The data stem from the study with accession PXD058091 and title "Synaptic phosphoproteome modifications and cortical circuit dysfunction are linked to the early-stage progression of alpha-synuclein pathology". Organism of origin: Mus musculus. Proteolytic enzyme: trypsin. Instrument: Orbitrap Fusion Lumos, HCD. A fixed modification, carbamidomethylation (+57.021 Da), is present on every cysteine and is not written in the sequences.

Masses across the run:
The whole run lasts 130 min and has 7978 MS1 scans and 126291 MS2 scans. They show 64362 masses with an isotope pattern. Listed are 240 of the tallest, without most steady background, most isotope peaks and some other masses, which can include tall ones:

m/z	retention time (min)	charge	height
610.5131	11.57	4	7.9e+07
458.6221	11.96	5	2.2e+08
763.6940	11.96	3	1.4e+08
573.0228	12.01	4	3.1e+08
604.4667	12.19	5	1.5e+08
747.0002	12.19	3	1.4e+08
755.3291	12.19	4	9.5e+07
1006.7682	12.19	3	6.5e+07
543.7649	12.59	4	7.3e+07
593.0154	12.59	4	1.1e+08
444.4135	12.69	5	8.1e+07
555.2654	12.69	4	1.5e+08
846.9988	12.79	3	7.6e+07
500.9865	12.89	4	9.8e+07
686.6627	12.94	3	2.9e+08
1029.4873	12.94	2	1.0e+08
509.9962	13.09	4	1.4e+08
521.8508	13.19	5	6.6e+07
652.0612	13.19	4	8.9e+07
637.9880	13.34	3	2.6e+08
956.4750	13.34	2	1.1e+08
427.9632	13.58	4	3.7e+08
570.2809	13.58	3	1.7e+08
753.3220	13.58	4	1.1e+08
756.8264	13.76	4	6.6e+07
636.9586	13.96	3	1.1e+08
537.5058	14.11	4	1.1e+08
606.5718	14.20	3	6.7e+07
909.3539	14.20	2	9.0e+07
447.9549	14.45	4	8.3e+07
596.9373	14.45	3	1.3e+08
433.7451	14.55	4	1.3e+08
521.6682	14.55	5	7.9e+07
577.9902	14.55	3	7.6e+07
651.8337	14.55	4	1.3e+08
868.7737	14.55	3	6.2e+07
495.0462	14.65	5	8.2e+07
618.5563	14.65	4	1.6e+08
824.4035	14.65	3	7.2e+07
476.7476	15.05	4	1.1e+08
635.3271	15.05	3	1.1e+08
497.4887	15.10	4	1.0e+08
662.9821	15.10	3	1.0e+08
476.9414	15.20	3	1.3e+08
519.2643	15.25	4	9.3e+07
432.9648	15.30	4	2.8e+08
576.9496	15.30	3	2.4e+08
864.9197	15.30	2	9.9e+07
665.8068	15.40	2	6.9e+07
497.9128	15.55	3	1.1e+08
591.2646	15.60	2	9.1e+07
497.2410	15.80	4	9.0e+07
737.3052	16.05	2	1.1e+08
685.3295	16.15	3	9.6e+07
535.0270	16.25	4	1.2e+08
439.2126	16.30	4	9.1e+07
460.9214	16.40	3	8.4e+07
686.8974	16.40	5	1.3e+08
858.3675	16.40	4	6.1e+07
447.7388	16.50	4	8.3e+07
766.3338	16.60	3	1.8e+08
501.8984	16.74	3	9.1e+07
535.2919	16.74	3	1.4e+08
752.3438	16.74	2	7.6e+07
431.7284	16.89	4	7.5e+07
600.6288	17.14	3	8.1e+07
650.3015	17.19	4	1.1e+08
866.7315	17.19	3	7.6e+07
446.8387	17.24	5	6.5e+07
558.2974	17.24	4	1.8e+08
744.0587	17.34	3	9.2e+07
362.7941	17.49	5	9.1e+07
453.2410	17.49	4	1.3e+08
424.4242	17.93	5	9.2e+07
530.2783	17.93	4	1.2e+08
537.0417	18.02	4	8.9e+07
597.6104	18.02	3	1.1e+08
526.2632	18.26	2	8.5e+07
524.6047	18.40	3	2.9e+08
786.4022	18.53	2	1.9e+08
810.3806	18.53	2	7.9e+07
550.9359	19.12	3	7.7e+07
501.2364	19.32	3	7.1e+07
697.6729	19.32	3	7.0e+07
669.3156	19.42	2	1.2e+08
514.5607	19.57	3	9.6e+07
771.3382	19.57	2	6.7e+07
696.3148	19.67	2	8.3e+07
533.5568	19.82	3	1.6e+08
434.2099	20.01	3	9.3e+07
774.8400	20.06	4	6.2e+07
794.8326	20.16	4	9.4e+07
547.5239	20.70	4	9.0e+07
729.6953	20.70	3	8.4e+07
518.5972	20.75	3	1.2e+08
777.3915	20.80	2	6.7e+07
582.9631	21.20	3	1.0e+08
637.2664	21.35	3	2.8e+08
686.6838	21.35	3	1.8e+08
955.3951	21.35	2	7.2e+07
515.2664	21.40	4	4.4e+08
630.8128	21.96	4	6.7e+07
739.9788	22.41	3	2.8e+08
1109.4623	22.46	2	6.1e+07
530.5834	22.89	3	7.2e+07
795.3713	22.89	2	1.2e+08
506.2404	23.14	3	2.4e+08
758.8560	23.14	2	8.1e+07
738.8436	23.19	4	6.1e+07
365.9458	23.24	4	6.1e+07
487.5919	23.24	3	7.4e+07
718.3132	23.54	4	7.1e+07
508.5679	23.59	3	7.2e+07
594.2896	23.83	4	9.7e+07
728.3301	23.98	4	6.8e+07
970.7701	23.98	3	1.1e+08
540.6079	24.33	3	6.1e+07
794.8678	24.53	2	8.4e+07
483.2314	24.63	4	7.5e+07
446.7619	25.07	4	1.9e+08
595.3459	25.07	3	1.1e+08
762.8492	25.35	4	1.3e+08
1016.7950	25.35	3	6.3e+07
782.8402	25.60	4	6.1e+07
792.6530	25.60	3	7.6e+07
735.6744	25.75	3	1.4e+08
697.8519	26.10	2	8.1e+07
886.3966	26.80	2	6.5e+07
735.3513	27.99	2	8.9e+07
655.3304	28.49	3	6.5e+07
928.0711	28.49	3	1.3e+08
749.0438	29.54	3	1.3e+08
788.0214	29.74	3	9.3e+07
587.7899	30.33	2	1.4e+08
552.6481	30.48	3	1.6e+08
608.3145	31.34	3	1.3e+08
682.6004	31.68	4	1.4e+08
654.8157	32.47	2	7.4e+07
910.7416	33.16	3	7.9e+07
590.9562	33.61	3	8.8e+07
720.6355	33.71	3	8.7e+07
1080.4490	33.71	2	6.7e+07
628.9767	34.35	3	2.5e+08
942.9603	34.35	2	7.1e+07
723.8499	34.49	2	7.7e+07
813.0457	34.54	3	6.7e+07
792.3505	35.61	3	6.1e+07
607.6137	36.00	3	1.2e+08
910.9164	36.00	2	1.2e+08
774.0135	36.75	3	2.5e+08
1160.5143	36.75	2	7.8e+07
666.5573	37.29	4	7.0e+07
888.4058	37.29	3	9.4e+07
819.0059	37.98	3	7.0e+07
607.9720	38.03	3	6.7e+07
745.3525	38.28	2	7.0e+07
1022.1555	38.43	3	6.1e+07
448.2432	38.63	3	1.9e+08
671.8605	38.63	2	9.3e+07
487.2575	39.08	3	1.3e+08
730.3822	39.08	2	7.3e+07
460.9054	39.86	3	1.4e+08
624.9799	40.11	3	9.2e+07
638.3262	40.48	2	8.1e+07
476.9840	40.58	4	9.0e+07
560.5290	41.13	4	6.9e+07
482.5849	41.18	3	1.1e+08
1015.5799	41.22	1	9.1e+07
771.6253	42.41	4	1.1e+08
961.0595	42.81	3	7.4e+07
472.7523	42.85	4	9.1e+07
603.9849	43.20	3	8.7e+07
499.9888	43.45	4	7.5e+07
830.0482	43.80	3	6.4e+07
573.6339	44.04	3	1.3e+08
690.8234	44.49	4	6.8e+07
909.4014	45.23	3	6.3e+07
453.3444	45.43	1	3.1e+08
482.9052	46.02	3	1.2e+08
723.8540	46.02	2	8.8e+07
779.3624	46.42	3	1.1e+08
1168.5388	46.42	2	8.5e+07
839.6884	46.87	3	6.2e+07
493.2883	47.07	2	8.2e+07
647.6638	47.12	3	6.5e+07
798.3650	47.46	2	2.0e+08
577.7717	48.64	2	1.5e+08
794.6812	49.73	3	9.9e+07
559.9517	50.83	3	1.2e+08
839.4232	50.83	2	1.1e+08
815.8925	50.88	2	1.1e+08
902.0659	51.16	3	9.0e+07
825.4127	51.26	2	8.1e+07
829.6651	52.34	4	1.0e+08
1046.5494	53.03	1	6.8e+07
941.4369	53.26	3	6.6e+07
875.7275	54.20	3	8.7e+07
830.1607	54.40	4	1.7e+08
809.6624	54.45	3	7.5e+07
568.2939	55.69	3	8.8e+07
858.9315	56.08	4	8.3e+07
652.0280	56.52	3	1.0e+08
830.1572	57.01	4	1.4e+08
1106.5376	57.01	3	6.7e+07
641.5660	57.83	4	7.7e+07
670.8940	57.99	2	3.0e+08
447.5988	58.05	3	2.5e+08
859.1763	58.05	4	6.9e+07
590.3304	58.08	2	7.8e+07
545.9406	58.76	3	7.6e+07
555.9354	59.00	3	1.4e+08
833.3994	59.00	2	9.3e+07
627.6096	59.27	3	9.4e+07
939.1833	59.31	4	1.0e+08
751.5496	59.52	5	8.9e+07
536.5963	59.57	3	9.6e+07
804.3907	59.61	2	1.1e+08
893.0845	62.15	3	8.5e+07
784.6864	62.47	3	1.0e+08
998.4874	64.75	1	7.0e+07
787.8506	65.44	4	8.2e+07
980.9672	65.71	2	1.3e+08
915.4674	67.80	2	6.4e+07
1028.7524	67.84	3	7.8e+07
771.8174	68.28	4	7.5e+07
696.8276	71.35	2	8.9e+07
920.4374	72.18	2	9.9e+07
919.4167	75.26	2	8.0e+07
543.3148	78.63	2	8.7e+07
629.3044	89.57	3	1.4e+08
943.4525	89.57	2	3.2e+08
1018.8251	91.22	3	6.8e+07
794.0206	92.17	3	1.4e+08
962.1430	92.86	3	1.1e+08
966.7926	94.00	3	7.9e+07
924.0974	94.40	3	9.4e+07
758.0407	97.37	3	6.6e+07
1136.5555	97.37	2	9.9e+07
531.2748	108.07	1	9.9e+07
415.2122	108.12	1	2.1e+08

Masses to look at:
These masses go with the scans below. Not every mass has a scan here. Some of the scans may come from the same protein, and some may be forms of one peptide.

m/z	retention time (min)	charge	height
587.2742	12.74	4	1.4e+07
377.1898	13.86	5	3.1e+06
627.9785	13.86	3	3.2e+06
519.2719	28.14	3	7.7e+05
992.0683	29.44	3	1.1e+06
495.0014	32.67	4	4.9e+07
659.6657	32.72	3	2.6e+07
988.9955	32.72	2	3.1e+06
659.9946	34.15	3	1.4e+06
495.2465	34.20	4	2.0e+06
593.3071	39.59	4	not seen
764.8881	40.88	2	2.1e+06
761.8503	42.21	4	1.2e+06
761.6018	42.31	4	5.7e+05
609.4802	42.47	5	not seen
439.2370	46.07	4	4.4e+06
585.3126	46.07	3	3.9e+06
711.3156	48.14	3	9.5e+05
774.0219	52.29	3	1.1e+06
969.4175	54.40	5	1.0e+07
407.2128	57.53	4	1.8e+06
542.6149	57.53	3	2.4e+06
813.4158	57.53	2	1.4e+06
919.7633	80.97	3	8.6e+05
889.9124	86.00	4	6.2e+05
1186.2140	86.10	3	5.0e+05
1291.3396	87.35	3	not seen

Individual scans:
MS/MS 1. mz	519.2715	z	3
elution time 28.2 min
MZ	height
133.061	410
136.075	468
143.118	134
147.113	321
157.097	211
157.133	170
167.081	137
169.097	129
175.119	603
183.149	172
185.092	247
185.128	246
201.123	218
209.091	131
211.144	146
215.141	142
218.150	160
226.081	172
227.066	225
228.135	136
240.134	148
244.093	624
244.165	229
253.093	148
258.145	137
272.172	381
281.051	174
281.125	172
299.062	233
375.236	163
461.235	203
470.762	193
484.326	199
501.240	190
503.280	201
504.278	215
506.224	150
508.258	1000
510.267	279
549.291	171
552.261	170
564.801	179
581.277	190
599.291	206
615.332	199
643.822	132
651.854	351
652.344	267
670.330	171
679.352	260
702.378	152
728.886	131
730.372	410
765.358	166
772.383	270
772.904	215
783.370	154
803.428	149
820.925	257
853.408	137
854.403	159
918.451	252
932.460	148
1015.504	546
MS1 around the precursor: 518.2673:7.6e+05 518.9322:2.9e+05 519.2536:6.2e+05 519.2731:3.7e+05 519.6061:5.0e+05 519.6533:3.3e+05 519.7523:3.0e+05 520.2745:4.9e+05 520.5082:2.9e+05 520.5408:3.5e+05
Possible identities:
#1 DQLALPSESNEKPK | 99%
Protein: Kinase non-catalytic C-lobe domain-containing protein 1 (Kndc1, Q0KK55)
Assigned peaks:
y1 147.113
b2-H2O 226.081
b2-NH3 227.066
b2 244.093
y2 244.165
y9²⁺ 508.258
y10²⁺ 564.801
y6 702.378
y8 918.451
y9 1015.504

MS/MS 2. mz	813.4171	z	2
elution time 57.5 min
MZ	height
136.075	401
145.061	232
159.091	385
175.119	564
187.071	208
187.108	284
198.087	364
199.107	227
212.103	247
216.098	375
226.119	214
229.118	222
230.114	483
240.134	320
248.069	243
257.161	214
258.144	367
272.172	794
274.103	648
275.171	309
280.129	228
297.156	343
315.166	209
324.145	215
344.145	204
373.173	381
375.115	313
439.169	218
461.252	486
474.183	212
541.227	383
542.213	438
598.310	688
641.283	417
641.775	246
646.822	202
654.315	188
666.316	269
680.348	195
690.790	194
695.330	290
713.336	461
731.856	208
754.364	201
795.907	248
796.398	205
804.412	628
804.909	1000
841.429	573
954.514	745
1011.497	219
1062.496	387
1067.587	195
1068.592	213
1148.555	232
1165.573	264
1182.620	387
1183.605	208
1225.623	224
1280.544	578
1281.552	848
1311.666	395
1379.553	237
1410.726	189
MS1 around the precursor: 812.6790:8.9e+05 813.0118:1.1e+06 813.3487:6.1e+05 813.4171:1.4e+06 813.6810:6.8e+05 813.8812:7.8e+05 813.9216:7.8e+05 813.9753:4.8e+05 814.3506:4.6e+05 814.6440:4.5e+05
Possible identities:
#1 QSVEDILKDHWQK | 99%
Protein: Phosphoglucomutase-1 (Pgm1, Q9D0F9)
Assigned peaks:
immonium W 159.091
int SV 187.108
b2-H2O 198.087
b2 216.098
int VE 229.118
y2-H2O 257.161
y2-NH3 258.144
y2 275.171
b3-H2O 297.156
b3 315.166
int HW 324.145
int VED 344.145
int DHW 439.169
y3 461.252
b5-H2O 541.227
b5-NH3 542.213
y4 598.310
b6-H2O 654.315
y5-H2O 695.330
y5 713.336
b12-NH3²⁺ 731.856
p-H2O²⁺ 804.412
p-NH3²⁺ 804.909
y6 841.429
y7 954.514
b9-NH3 1011.497
y8 1067.587
y8 13C 1068.592
b10-NH3 1148.555
b10 1165.573
y9 1182.620
y10 1311.666
y11 1410.726

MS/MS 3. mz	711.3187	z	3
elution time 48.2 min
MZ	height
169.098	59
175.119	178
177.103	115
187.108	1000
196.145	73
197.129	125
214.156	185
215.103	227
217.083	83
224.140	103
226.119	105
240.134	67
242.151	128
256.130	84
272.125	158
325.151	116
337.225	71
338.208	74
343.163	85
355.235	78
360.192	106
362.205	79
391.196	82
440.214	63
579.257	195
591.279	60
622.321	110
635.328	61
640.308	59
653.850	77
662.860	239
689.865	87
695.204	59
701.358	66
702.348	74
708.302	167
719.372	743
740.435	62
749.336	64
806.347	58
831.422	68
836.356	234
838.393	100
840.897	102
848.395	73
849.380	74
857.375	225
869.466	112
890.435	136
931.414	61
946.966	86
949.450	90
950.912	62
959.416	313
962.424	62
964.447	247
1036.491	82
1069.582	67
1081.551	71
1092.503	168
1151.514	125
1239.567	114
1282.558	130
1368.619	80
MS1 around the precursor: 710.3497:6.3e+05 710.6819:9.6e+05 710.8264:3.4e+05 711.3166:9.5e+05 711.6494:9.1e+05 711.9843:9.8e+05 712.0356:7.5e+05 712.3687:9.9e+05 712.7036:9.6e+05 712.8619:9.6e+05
Possible identities:
#1 DVGFSEEEFQKQEGMSER | 90%
Protein: RILP-like protein 1 (Rilpl1, Q9JJC6)
Assigned peaks:
y1 175.119
a2 187.108
b2 215.103
int SE 217.083
b3 272.125
y3 391.196
y5 579.257
y6 708.302
y12²⁺ 749.336
y7 836.356
y14²⁺ 857.375
y16-NH3²⁺ 950.912
y16²⁺ 959.416
y8 964.447
y9 1092.503
y10 1239.567
y11 1368.619
Probably co-isolated: QLIVGVNKMDSTEPPYSQK (3+, m/z 712.03): b2 242.151, b3 355.235, y3 362.205, y5 622.321, y6 719.372, y9 1036.491, y11 1282.558

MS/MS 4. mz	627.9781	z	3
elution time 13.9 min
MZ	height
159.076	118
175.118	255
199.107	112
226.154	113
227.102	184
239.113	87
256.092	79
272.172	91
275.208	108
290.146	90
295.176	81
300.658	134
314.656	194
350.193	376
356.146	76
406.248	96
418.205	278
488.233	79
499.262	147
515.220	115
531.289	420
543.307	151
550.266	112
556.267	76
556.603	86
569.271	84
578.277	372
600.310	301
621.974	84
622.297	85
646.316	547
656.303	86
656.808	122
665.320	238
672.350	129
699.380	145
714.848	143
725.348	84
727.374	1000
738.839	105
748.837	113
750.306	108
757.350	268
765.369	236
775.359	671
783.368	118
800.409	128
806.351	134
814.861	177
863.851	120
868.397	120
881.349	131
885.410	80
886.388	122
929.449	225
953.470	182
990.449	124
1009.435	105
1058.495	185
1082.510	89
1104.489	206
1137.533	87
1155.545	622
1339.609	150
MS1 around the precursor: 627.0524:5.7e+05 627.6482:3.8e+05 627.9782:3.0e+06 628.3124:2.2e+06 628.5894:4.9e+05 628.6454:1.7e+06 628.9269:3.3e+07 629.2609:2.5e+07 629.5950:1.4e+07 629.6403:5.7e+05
Possible identities:
#1 IDRNEVPEEQEHMKK | 99%
Protein: 1-acyl-sn-glycerol-3-phosphate acyltransferase epsilon (Agpat5, Q9D1E8)
Assigned peaks:
y2 275.208
b5²⁺ 314.656
int PEE 356.146
y3 406.248
b4 499.262
int DRNE 515.220
y4 543.307
y9-H2O²⁺ 569.271
y9²⁺ 578.277
p-H2O³⁺ 621.974
p-NH3³⁺ 622.297
y5 672.350
a6 699.380
b6 727.374
b12²⁺ 738.839
int PEEQEH 750.306
y6 800.409
y7 929.449
b8 953.470
y8 1058.495
b9 1082.510
y9-H2O 1137.533
y9 1155.545
b11 1339.609

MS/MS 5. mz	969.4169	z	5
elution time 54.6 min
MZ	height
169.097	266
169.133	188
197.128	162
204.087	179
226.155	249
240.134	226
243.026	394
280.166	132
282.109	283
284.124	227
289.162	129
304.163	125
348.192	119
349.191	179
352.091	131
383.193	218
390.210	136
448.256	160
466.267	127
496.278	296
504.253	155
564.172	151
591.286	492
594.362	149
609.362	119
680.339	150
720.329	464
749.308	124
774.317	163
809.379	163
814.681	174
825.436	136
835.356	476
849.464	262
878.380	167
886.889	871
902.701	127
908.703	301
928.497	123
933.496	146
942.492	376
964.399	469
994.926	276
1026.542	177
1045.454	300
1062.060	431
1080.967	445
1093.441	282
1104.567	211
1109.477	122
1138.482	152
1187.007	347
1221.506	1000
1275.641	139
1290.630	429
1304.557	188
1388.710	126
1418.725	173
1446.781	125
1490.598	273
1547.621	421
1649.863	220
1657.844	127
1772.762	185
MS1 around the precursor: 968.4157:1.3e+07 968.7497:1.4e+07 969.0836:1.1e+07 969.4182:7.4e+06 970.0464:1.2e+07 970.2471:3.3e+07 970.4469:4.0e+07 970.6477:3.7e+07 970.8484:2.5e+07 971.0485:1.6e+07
Possible identities: no peptide assigned

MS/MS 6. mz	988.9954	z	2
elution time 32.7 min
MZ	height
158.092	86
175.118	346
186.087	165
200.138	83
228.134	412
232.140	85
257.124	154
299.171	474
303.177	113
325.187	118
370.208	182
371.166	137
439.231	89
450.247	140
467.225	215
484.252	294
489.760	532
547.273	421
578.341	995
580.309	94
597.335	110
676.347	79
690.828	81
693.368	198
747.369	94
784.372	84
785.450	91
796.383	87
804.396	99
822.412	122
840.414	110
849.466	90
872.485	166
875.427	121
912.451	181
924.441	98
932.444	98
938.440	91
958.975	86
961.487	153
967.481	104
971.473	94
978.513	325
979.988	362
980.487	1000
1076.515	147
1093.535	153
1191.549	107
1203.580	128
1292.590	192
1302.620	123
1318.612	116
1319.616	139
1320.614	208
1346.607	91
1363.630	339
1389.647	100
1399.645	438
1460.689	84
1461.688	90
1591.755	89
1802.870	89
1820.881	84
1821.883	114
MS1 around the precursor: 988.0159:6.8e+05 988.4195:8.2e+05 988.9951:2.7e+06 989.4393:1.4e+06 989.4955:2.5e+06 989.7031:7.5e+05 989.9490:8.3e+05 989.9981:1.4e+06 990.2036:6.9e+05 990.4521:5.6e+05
Possible identities:
#1 INAANIATDDERDKFAGR | 99%
Protein: Sodium/potassium-transporting ATPase subunit beta-2 (Atp1b2, P14231)
Assigned peaks:
y1-NH3 158.092
y1 175.118
int NA 186.087
a2 200.138
b2 228.134
y2 232.140
int NAA 257.124
b3 299.171
y3 303.177
b4 370.208
int NAAN 371.166
y4 450.247
b5-NH3 467.225
b5 484.252
y9²⁺ 547.273
y5 578.341
b6-NH3 580.309
b6 597.335
y6-NH3 676.347
y12²⁺ 690.828
y6 693.368
y13²⁺ 747.369
y14²⁺ 804.396
y7 849.466
y16²⁺ 875.427
y17²⁺ 932.444
y8-NH3 961.487
y8 978.513
p-H2O²⁺ 979.988
p-NH3²⁺ 980.487
y9-NH3 1076.515
y9 1093.535
y10-NH3 1191.549
y11-NH3 1292.590
y12-NH3 1363.630
b13 1399.645
b17 1802.870

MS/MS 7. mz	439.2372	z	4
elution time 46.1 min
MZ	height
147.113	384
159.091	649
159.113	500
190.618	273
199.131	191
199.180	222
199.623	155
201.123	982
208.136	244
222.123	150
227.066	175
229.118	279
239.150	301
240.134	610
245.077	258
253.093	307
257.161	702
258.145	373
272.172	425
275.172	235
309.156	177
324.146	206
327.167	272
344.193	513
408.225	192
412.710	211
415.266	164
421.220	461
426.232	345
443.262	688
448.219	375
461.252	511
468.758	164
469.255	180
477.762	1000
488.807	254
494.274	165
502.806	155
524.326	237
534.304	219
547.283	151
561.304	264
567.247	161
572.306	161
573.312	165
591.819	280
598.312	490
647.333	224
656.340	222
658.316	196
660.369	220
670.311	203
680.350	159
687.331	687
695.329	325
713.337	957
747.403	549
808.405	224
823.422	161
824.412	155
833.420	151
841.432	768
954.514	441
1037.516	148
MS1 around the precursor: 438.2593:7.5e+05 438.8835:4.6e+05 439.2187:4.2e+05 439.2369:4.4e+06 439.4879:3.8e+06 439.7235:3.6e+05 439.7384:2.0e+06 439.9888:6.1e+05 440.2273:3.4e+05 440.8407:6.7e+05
Compared with scan 2, this peptide measures about 128.10 Da heavier. The peaks in common include scan 2's y2, y3, y4, y5, y6 and y7. Shifted by that mass: scan 2's b2 to 344.193 (b3 here), b3 to 443.262 (b4 here).
Possible identities:
#1 KQSVEDILKDHWQK | 99%
Protein: Phosphoglucomutase-1 (Pgm1, Q9D0F9)
Assigned peaks:
y1 147.113
immonium W 159.091
int VE-CO 201.123
int ED-H2O 227.066
int VE 229.118
b2-H2O 239.150
b2-NH3 240.134
int ED 245.077
int DH 253.093
b2 257.161
y2-NH3 258.145
y2 275.172
int HW 324.146
b3-NH3 327.167
b3 344.193
y6-NH3²⁺ 412.710
a4 415.266
y6²⁺ 421.220
b4-NH3 426.232
b4 443.262
y3 461.252
y7-H2O²⁺ 468.758
y7-H2O²⁺ 13C 469.255
y7²⁺ 477.762
int LKDH 494.274
y8²⁺ 534.304
b5 572.306
y9²⁺ 591.819
y4 598.312
y10²⁺ 656.340
b6-NH3 670.311
b6 687.331
y5-H2O 695.329
y5 713.337
y6-H2O 823.422
y6-NH3 824.412
y6 841.432
y7 954.514

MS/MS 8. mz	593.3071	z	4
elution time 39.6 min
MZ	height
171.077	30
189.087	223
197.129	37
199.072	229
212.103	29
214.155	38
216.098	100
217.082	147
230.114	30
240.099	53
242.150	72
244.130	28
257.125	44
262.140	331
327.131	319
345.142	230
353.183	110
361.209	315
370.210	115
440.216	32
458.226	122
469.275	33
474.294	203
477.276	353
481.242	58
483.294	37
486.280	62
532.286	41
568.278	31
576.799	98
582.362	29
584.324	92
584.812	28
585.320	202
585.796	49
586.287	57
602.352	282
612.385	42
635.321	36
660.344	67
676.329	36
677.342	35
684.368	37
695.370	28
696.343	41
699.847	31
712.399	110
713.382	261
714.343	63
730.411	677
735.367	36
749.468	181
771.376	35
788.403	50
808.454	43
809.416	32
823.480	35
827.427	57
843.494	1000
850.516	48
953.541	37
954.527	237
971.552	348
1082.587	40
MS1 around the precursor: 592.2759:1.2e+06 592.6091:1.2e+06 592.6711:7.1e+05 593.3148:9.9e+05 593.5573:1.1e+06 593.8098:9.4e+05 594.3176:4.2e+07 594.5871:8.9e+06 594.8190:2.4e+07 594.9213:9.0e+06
Possible identities:
#1 DRELGLKNEDVEALQQQQTR | 90%
Protein: RILP-like protein 1 (Rilpl1, Q9JJC6)
Assigned peaks:
y4 532.286
b10²⁺ 585.796
b11²⁺ 635.321
y5 660.344
b6 684.368
b12²⁺ 699.847
y12-NH3²⁺ 714.343
b13²⁺ 735.367
y6-NH3 771.376
y6 788.403

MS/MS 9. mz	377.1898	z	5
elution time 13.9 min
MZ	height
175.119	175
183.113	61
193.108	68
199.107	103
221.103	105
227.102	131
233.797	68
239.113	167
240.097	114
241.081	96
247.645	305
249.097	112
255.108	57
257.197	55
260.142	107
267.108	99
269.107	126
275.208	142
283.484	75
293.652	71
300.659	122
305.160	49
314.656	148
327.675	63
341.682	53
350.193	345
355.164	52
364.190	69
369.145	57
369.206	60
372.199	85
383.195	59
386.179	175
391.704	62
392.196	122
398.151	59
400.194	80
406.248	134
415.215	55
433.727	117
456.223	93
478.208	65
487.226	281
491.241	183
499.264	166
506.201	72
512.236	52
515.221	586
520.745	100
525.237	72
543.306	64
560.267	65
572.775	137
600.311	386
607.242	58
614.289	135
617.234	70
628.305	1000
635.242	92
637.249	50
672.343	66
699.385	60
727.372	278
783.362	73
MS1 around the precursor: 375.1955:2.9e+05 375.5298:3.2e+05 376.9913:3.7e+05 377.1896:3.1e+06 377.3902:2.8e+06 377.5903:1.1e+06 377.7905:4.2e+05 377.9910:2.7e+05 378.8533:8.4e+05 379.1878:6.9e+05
Same neutral mass as scan 4, at another charge and at about the same time. Recurring here: that scan's b4, b5²⁺, b6, y2, y3, y4 and y5.
Possible identities:
#1 IDRNEVPEEQEHMKK | 99%
Protein: 1-acyl-sn-glycerol-3-phosphate acyltransferase epsilon (Agpat5, Q9D1E8)
Assigned peaks:
y2-H2O 257.197
y2 275.208
b5²⁺ 314.656
y5-H2O²⁺ 327.675
b6²⁺ 364.190
int DRN 386.179
y6-H2O²⁺ 391.704
y6-NH3²⁺ 392.196
int EHM 398.151
int RNE 400.194
y3 406.248
y7-H2O²⁺ 456.223
b4 499.264
int DRNE 515.221
y8-H2O²⁺ 520.745
y4 543.306
a5 600.311
b5 628.305
y5 672.343
b6 727.372

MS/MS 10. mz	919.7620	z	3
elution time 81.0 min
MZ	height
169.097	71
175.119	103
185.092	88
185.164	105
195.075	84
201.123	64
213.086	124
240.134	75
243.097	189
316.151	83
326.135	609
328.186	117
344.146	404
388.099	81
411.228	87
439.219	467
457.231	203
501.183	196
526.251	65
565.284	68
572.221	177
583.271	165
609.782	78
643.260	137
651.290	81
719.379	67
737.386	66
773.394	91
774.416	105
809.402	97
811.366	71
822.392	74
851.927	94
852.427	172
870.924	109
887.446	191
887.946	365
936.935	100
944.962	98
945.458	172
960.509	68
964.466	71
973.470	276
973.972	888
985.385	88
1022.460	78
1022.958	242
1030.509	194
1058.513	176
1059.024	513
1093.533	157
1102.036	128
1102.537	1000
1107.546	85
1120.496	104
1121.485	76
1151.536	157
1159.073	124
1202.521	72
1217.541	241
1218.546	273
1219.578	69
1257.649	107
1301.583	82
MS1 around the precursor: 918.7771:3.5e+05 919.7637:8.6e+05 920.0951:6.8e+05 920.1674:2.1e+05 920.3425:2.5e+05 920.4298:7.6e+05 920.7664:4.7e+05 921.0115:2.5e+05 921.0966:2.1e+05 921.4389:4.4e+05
Possible identities:
#1 (ac)-AETLSGLGDASAAGAAAVSSAAS(ph)ETGTRR | 75%
#2 (ac)-AETLSGLGDASAAGAAAVSSAASET(ph)GTRR | 5%
#3 (ac)-AETLSGLGDASAAGAAAVSSAASETGT(ph)RR | 5%
Protein: Scaffold attachment factor B1 (Safb, D3YXK2)
Assigned peaks, taking the likeliest candidate:
y1 175.119
b2 243.097
a3 316.151
b3-H2O 326.135
b3 344.146
b4-H2O 439.219
b4 457.231
b5-H2O 526.251
b6-H2O 583.271
y12²⁺ 651.290
y6 719.379
y16-H3PO4²⁺ 737.386
y19-H3PO4²⁺ 851.927
y19-H3PO4²⁺ 13C 852.427
y20-H3PO4²⁺ 887.446
y20-H3PO4²⁺ 13C 887.946
y21-H3PO4²⁺ 944.962
y21-H3PO4²⁺ 13C 945.458
y22-H3PO4²⁺ 973.470
y22²⁺ 1022.460
y24-H3PO4²⁺ 1058.513
y25-H3PO4²⁺ 1102.036
y11 1202.521
y12 1301.583

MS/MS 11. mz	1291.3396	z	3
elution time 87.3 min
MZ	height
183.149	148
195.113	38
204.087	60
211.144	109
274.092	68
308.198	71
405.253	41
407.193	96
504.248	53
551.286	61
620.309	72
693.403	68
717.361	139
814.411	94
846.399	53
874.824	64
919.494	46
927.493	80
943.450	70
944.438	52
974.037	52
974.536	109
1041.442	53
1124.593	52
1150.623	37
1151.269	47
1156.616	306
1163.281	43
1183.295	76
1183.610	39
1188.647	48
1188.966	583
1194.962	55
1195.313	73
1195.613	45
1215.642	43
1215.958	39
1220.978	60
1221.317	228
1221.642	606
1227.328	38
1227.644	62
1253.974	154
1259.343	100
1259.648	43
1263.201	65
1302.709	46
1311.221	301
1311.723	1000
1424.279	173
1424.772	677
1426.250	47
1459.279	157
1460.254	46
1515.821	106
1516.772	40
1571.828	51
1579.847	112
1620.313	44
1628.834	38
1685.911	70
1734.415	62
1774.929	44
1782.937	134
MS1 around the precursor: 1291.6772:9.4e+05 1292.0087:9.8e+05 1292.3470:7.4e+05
Possible identities:
#1 LPPPPDQLS(ph)PEPPLPAAQPLTSASTLTRPEVPQPPR | 60%
Protein: Coiled-coil and C2 domain-containing protein 1A (Cc2d1a, Q8K1A6), if the peptide is right
Assigned peaks:
a2 183.149
b2 211.144
b3 308.198
b4 405.253
y6 693.403
y8 919.494
b9-H3PO4 927.493
y18²⁺ 974.037
y18²⁺ 13C 974.536
y25-NH3²⁺ 1302.709
y25²⁺ 1311.221
y27²⁺ 1424.279
b29-H2O²⁺ 1516.772
y32²⁺ 1734.415
y33²⁺ 1782.937

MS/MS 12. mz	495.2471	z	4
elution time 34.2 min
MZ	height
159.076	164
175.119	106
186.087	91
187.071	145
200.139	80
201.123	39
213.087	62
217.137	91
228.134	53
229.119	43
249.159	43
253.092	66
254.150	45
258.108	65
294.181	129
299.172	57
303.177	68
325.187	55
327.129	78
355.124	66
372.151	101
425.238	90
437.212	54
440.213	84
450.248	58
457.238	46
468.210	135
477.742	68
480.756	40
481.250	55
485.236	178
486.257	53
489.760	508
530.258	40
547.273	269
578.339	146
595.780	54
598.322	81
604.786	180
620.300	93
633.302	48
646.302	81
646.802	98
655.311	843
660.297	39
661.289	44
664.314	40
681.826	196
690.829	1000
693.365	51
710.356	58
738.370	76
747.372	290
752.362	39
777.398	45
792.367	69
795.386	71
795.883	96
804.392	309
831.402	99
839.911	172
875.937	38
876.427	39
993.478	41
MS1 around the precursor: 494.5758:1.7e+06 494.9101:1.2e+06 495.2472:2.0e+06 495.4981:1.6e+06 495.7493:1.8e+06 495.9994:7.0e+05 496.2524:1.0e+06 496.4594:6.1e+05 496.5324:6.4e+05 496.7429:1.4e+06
Against scan 6, the neutral mass is about 0.98 Da heavier. Shared peaks include scan 6's y3, y4, y5, y6, y9²⁺, y12²⁺, y13²⁺ and y14²⁺. Moved by the same mass: scan 6's b2 to 229.119, b5 to 485.236, b6 to 598.322.
Possible identities:
#1 IN(deam)AANIATDDERDKFAGR | 95%
Protein: Sodium/potassium-transporting ATPase subunit beta-2 (Atp1b2, P14231)
Assigned peaks:
int N(deam)A-CO 159.076
y1 175.119
int AN 186.087
int N(deam)A 187.071
int NI-CO 200.139
a2 201.123
int NI 228.134
b2 229.119
int N(deam)AA 258.108
int ANI 299.172
y3 303.177
int N(deam)AAN 372.151
y7²⁺ 425.238
y11³⁺ 437.212
y4 450.248
a5 457.238
b5-NH3 468.210
y8-H2O²⁺ 480.756
y8-NH3²⁺ 481.250
b5 485.236
y8²⁺ 489.760
y9²⁺ 547.273
y5 578.339
y10-H2O²⁺ 595.780
b6 598.322
y10²⁺ 604.786
y11-H2O²⁺ 646.302
y11-NH3²⁺ 646.802
y11²⁺ 655.311
y12-H2O²⁺ 681.826
y12²⁺ 690.829
y6 693.365
y13-H2O²⁺ 738.370
y13²⁺ 747.372
y14-H2O²⁺ 795.386
y14-NH3²⁺ 795.883
y14²⁺ 804.392
y15-NH3²⁺ 831.402
y15²⁺ 839.911

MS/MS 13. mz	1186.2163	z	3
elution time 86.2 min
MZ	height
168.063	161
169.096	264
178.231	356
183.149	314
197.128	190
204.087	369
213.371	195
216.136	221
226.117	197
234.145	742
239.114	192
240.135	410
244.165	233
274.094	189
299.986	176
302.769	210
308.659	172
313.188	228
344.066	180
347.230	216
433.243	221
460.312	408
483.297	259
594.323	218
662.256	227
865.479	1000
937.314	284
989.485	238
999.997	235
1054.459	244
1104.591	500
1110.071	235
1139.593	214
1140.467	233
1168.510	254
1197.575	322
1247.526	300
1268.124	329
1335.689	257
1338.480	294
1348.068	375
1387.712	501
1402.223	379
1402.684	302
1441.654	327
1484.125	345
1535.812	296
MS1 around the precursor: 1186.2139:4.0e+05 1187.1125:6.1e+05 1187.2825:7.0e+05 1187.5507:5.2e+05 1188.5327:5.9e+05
Possible identities:
#1 KECEN(deam)CDCLQGFQLTHSLGGGTGSGMGTLLISK | 85%
Protein: Tubulin beta-3 chain (Tubb3, Q9ERD7)
Assigned peaks:
y2-H2O 216.136
y2 234.145
b2-H2O 240.135
y3 347.230
y4 460.312
b5 662.256
b7 937.314
y23²⁺ 1110.071
b20²⁺ 1168.510
b22²⁺ 1247.526
y15 1335.689
b10 1338.480
b25²⁺ 1348.068
b28-NH3²⁺ 1484.125
y17 1535.812

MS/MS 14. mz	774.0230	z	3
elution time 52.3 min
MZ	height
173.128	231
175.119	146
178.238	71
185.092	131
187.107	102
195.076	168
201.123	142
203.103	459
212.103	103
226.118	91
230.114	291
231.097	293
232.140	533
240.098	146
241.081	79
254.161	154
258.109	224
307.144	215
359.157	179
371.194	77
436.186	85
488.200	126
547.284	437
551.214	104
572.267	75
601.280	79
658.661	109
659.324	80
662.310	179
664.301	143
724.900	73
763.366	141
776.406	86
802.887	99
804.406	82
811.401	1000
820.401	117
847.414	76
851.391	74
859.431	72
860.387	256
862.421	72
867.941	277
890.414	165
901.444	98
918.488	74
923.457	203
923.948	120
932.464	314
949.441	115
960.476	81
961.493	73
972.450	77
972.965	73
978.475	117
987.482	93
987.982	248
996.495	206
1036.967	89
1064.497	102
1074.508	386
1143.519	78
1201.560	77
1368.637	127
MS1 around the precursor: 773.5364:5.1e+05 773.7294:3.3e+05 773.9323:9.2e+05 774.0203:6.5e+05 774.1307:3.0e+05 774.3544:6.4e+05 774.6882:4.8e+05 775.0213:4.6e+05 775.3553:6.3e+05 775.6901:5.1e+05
Possible identities:
#1 TEQELPRPQS(ph)PSDLDSLDGR | 99%
Protein: Atrophin-1 (Atn1, O35126)
Assigned peaks:
int SL-CO 173.128
y1 175.119
int PS 185.092
int SL 201.123
a2 203.103
int PQ 226.118
int EQ-CO 230.114
b2 231.097
y2 232.140
int EQ-H2O 240.098
int PR 254.161
int EQ 258.109
b3 359.157
int QEL 371.194
b4 488.200
y5 547.284
y11-H3PO4²⁺ 572.267
b5 601.280
y6 662.310
y15-H3PO4²⁺ 811.401
y15-H2O²⁺ 851.391
y15²⁺ 860.387
y16-H3PO4²⁺ 867.941
y8 890.414
y17-H3PO4²⁺ 932.464
y17-H2O²⁺ 972.450
y18-H3PO4²⁺ 996.495
y18-NH3²⁺ 1036.967
y10 1074.508
y11-H3PO4 1143.519
y13-H3PO4 1368.637

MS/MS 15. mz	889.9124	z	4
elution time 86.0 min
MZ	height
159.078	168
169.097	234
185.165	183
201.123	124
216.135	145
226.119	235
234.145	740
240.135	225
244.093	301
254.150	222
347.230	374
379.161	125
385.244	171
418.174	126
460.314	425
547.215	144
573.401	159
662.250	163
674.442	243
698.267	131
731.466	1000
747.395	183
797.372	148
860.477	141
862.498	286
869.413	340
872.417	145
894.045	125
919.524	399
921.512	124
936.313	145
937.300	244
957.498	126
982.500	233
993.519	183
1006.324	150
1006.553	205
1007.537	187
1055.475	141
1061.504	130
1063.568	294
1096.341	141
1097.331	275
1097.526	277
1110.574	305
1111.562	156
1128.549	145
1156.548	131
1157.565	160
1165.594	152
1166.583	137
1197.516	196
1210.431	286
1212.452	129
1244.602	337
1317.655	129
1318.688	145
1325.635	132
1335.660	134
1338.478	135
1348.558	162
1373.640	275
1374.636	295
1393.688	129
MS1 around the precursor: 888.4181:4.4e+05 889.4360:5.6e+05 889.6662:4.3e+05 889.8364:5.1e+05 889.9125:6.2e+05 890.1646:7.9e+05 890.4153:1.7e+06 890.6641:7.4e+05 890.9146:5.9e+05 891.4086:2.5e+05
The same neutral mass as scan 13, in a different charge state and at about the same time. Recurring here: that scan's b5, b7, b10, y2, y3 and y4.
Possible identities:
#1 KECEN(deam)CDCLQGFQLTHSLGGGTGSGMGTLLISK | 95%
Protein: Tubulin beta-3 chain (Tubb3, Q9ERD7)
Assigned peaks:
int GT 159.078
int SL 201.123
y2-H2O 216.135
y2 234.145
b2-H2O 240.135
y3 347.230
int GTLL 385.244
b3 418.174
y4 460.314
b4 547.215
y5 573.401
b5 662.250
y6 674.442
y7 731.466
y8 862.498
y9 919.524
b7 937.300
y10 1006.553
y11 1063.568
b8 1097.331
y24-NH3²⁺ 1165.594
b9 1210.431
y15-NH3 1318.688
b10 1338.478

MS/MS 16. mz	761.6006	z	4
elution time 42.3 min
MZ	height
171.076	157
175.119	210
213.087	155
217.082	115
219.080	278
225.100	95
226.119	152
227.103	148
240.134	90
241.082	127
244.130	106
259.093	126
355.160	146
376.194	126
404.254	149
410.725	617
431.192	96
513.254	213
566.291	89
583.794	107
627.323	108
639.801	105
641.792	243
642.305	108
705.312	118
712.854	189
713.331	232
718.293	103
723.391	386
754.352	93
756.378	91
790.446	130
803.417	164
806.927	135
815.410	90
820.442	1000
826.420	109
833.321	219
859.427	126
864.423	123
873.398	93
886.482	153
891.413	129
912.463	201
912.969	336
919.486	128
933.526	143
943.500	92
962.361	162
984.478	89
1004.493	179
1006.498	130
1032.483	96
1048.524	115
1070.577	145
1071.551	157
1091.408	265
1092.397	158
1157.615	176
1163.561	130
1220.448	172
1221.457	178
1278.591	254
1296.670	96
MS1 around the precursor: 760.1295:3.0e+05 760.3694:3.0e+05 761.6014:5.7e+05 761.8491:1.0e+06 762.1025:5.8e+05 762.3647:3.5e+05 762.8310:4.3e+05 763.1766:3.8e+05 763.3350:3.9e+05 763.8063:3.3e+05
Possible identities:
#1 KDESEEDEEEPDFAVHSHLPPLHSNR | 99%
Protein: Protein FAM163B (Fam163b, Q8BUM6)
Assigned peaks:
y1 175.119
int PD 213.087
int ES 217.082
int HS 225.100
b2-H2O 226.119
b2-NH3 227.103
int EE-H2O 241.082
b2 244.130
int EE 259.093
b3-H2O 355.160
y3 376.194
y7²⁺ 410.725
int PDFA 431.192
y4 513.254
b6 718.293
y6 723.391
y7-NH3 803.417
y7 820.442
b7 833.321
y16²⁺ 912.463
y16²⁺ 13C 912.969
y8 933.526
b8 962.361
y9 1070.577
b9 1091.408
y10 1157.615
y20²⁺ 1163.561
b10 1220.448
b10 13C 1221.457

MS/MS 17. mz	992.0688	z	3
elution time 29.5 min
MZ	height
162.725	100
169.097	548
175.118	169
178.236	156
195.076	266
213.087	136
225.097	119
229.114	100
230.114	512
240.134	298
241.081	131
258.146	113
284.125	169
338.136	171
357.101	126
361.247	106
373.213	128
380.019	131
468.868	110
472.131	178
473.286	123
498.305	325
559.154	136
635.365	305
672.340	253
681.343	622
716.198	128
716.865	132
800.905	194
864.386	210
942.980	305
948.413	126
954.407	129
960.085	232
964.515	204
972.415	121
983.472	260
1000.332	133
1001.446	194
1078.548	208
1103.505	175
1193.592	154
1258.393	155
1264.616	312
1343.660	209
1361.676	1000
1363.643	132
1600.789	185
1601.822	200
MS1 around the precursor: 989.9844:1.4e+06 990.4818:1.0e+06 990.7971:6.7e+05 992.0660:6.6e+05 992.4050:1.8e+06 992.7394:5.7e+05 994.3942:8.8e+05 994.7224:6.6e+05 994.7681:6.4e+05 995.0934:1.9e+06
Possible identities:
#1 TQS(ph)DDSGDDDEEPAAPADNSELHHTLK | 45%
#2 TQSDDS(ph)GDDDEEPAAPADNSELHHTLK | 45%
Protein: Oxysterol-binding protein 2 (Osbp2, Q5QNQ6)
Assigned peaks, taking the likeliest candidate:
int PA 169.097
b2-NH3 213.087
b2 230.114
int PAA 240.134
int PAD 284.125
y3 361.247
y4 498.305
y5 635.365
y12-H2O²⁺ 672.340
y12²⁺ 681.343
y13²⁺ 716.865
y15²⁺ 800.905
y8 964.515
y9 1078.548
y10 1193.592
y11 1264.616
y12-H2O 1343.660
y12 1361.676
y15 1600.789

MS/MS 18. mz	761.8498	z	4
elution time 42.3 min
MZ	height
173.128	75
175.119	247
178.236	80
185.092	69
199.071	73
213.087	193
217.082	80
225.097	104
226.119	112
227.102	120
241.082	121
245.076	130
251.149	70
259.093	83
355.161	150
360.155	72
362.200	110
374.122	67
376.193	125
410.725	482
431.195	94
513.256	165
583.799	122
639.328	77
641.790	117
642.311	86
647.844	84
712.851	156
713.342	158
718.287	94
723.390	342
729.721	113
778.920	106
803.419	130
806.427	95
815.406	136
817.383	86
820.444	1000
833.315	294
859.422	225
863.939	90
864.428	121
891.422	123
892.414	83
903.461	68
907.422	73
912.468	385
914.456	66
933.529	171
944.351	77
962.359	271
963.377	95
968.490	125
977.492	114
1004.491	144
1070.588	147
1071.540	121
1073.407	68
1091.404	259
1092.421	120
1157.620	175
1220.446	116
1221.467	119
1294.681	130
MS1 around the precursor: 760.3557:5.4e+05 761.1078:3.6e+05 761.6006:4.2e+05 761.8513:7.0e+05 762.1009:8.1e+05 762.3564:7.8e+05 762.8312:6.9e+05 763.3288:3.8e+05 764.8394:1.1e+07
Possible identities:
#1 KDESEEDEEEPDFAVHSHLPPLHSNR via the M+1 peak | 99%
Protein: Protein FAM163B (Fam163b, Q8BUM6)
Assigned peaks:
y1 175.119
int PD-CO 185.092
int ES-H2O 199.071
int PD 213.087
int ES 217.082
int HS 225.097
b2-H2O 226.119
b2-NH3 227.102
int EE-H2O 241.082
int DE 245.076
int HL 251.149
int EE 259.093
b3-H2O 355.161
int PDF 360.155
y6²⁺ 362.200
int EED 374.122
y3 376.193
y7²⁺ 410.725
int PDFA 431.195
y4 513.256
y11-NH3²⁺ 639.328
y11²⁺ 647.844
b6 718.287
y6 723.390
y7-NH3 803.419
y14²⁺ 806.427
y7 820.444
b7 833.315
y15²⁺ 863.939
y16-H2O²⁺ 903.461
y16²⁺ 912.468
y8 933.529
b8-H2O 944.351
b8 962.359
y17-NH3²⁺ 968.490
y9 1070.588
b9 1091.404
y10 1157.620
b10 1220.446
y11 1294.681

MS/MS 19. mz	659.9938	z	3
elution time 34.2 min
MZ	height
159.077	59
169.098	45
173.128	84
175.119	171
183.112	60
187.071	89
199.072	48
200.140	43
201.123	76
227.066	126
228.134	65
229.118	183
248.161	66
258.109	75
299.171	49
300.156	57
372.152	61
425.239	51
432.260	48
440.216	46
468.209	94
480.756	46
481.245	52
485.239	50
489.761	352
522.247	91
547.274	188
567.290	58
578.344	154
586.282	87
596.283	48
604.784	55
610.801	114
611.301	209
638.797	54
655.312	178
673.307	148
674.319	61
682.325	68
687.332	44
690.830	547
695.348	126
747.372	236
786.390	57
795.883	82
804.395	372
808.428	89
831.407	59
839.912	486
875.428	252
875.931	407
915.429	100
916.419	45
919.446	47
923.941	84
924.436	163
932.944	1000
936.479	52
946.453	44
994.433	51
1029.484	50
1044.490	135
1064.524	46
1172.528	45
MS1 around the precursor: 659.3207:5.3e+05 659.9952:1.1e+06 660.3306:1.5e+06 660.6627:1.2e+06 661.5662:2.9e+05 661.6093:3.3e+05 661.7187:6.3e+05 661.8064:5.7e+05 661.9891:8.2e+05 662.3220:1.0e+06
Same neutral mass as scan 12, at another charge and at about the same time. Recurring here: that scan's y8²⁺, y9²⁺, y10²⁺, y11²⁺, y12²⁺, y13²⁺, y14²⁺ and y15²⁺.
Possible identities:
#1 IN(deam)AANIATDDERDKFAGR | 98%
Protein: Sodium/potassium-transporting ATPase subunit beta-2 (Atp1b2, P14231)
Assigned peaks:
int N(deam)A-CO 159.077
y1 175.119
int N(deam)A 187.071
int NI-CO 200.140
a2 201.123
int NI 228.134
b2 229.118
int N(deam)AA 258.109
int ANI 299.171
b3 300.156
int N(deam)AAN 372.152
y7²⁺ 425.239
b5-NH3 468.209
y8-H2O²⁺ 480.756
y8-NH3²⁺ 481.245
b5 485.239
y8²⁺ 489.761
y9²⁺ 547.274
y5 578.344
y10²⁺ 604.784
y11²⁺ 655.312
y12²⁺ 690.830
y13²⁺ 747.372
y14-NH3²⁺ 795.883
y14²⁺ 804.395
y15²⁺ 839.912
y16²⁺ 875.428
y16²⁺ 13C 875.931
y17-H2O²⁺ 923.941
y17-NH3²⁺ 924.436
y17²⁺ 932.944

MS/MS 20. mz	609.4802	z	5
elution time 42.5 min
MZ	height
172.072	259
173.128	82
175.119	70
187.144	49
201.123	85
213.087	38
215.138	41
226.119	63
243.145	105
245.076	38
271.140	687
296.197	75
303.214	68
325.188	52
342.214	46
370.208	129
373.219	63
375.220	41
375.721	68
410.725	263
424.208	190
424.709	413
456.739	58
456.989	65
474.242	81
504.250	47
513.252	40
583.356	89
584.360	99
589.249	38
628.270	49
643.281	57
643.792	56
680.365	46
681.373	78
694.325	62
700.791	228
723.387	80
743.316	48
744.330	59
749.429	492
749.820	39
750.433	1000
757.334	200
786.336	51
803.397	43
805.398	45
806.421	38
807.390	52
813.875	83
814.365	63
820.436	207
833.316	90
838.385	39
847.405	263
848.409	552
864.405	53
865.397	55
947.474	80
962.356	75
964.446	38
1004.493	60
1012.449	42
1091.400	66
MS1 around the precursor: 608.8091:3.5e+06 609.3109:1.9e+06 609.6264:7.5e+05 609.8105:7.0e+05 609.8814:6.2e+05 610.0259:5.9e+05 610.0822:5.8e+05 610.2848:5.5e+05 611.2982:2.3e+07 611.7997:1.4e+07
Same neutral mass as scan 16, at another charge and at about the same time. Shared peaks include scan 16's b7, b8, b9, y1, y4, y6, y7 and y7²⁺.
Possible identities:
#1 KDESEEDEEEPDFAVHSHLPPLHSNR | 90%
Protein: Protein FAM163B (Fam163b, Q8BUM6)
Assigned peaks:
y1 175.119
b2-H2O 226.119
y7²⁺ 410.725
y4 513.252
b5 589.249
y6 723.387
y14²⁺ 806.421
y7 820.436
b7 833.316
b8 962.356
b9 1091.400

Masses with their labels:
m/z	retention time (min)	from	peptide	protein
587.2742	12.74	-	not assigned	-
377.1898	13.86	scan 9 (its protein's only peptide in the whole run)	IDRNEVPEEQEHMKK	Agpat5 (rests on one peptide)
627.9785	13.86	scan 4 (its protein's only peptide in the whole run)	IDRNEVPEEQEHMKK	Agpat5 (rests on one peptide)
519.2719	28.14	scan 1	DQLALPSESNEKPK	Kndc1
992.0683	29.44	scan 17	TQS(ph)DDSGDDDEEPAAPADNSELHHTLK (site uncertain)	Osbp2
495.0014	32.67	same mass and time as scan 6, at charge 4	INAANIATDDERDKFAGR	Atp1b2
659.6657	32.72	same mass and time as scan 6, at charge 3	INAANIATDDERDKFAGR	Atp1b2
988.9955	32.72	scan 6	INAANIATDDERDKFAGR	Atp1b2
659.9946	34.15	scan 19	IN(deam)AANIATDDERDKFAGR	Atp1b2
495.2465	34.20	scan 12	IN(deam)AANIATDDERDKFAGR	Atp1b2
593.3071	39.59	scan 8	DRELGLKNEDVEALQQQQTR	Rilpl1
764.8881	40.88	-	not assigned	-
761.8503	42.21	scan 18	KDESEEDEEEPDFAVHSHLPPLHSNR via the M+1 peak	Fam163b
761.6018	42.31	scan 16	KDESEEDEEEPDFAVHSHLPPLHSNR	Fam163b
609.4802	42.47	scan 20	KDESEEDEEEPDFAVHSHLPPLHSNR	Fam163b
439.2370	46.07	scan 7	KQSVEDILKDHWQK	Pgm1
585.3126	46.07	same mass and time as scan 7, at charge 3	KQSVEDILKDHWQK	Pgm1
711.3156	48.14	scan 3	DVGFSEEEFQKQEGMSER	Rilpl1
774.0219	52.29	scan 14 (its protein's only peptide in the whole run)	TEQELPRPQS(ph)PSDLDSLDGR	Atn1 (rests on one peptide)
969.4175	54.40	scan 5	not assigned	-
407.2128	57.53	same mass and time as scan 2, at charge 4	QSVEDILKDHWQK	Pgm1
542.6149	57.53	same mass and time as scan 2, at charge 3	QSVEDILKDHWQK	Pgm1
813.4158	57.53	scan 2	QSVEDILKDHWQK	Pgm1
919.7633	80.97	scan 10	(ac)-AETLSGLGDASAAGAAAVSSAAS(ph)ETGTRR (site uncertain)	Safb
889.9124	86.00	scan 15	KECEN(deam)CDCLQGFQLTHSLGGGTGSGMGTLLISK	Tubb3
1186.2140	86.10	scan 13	KECEN(deam)CDCLQGFQLTHSLGGGTGSGMGTLLISK	Tubb3
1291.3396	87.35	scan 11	LPPPPDQLS(ph)PEPPLPAAQPLTSASTLTRPEVPQPPR (uncertain)	Cc2d1a, if the peptide is right

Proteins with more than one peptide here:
- Scans 2 and 7: 2 peptides of Phosphoglucomutase-1 (Pgm1, Q9D0F9). These scans cover residues 406-419 of its 562 residues.
- Scans 3 and 8: 2 peptides of RILP-like protein 1 (Rilpl1, Q9JJC6). These scans cover residues 141-158 and 181-200 of its 406 residues.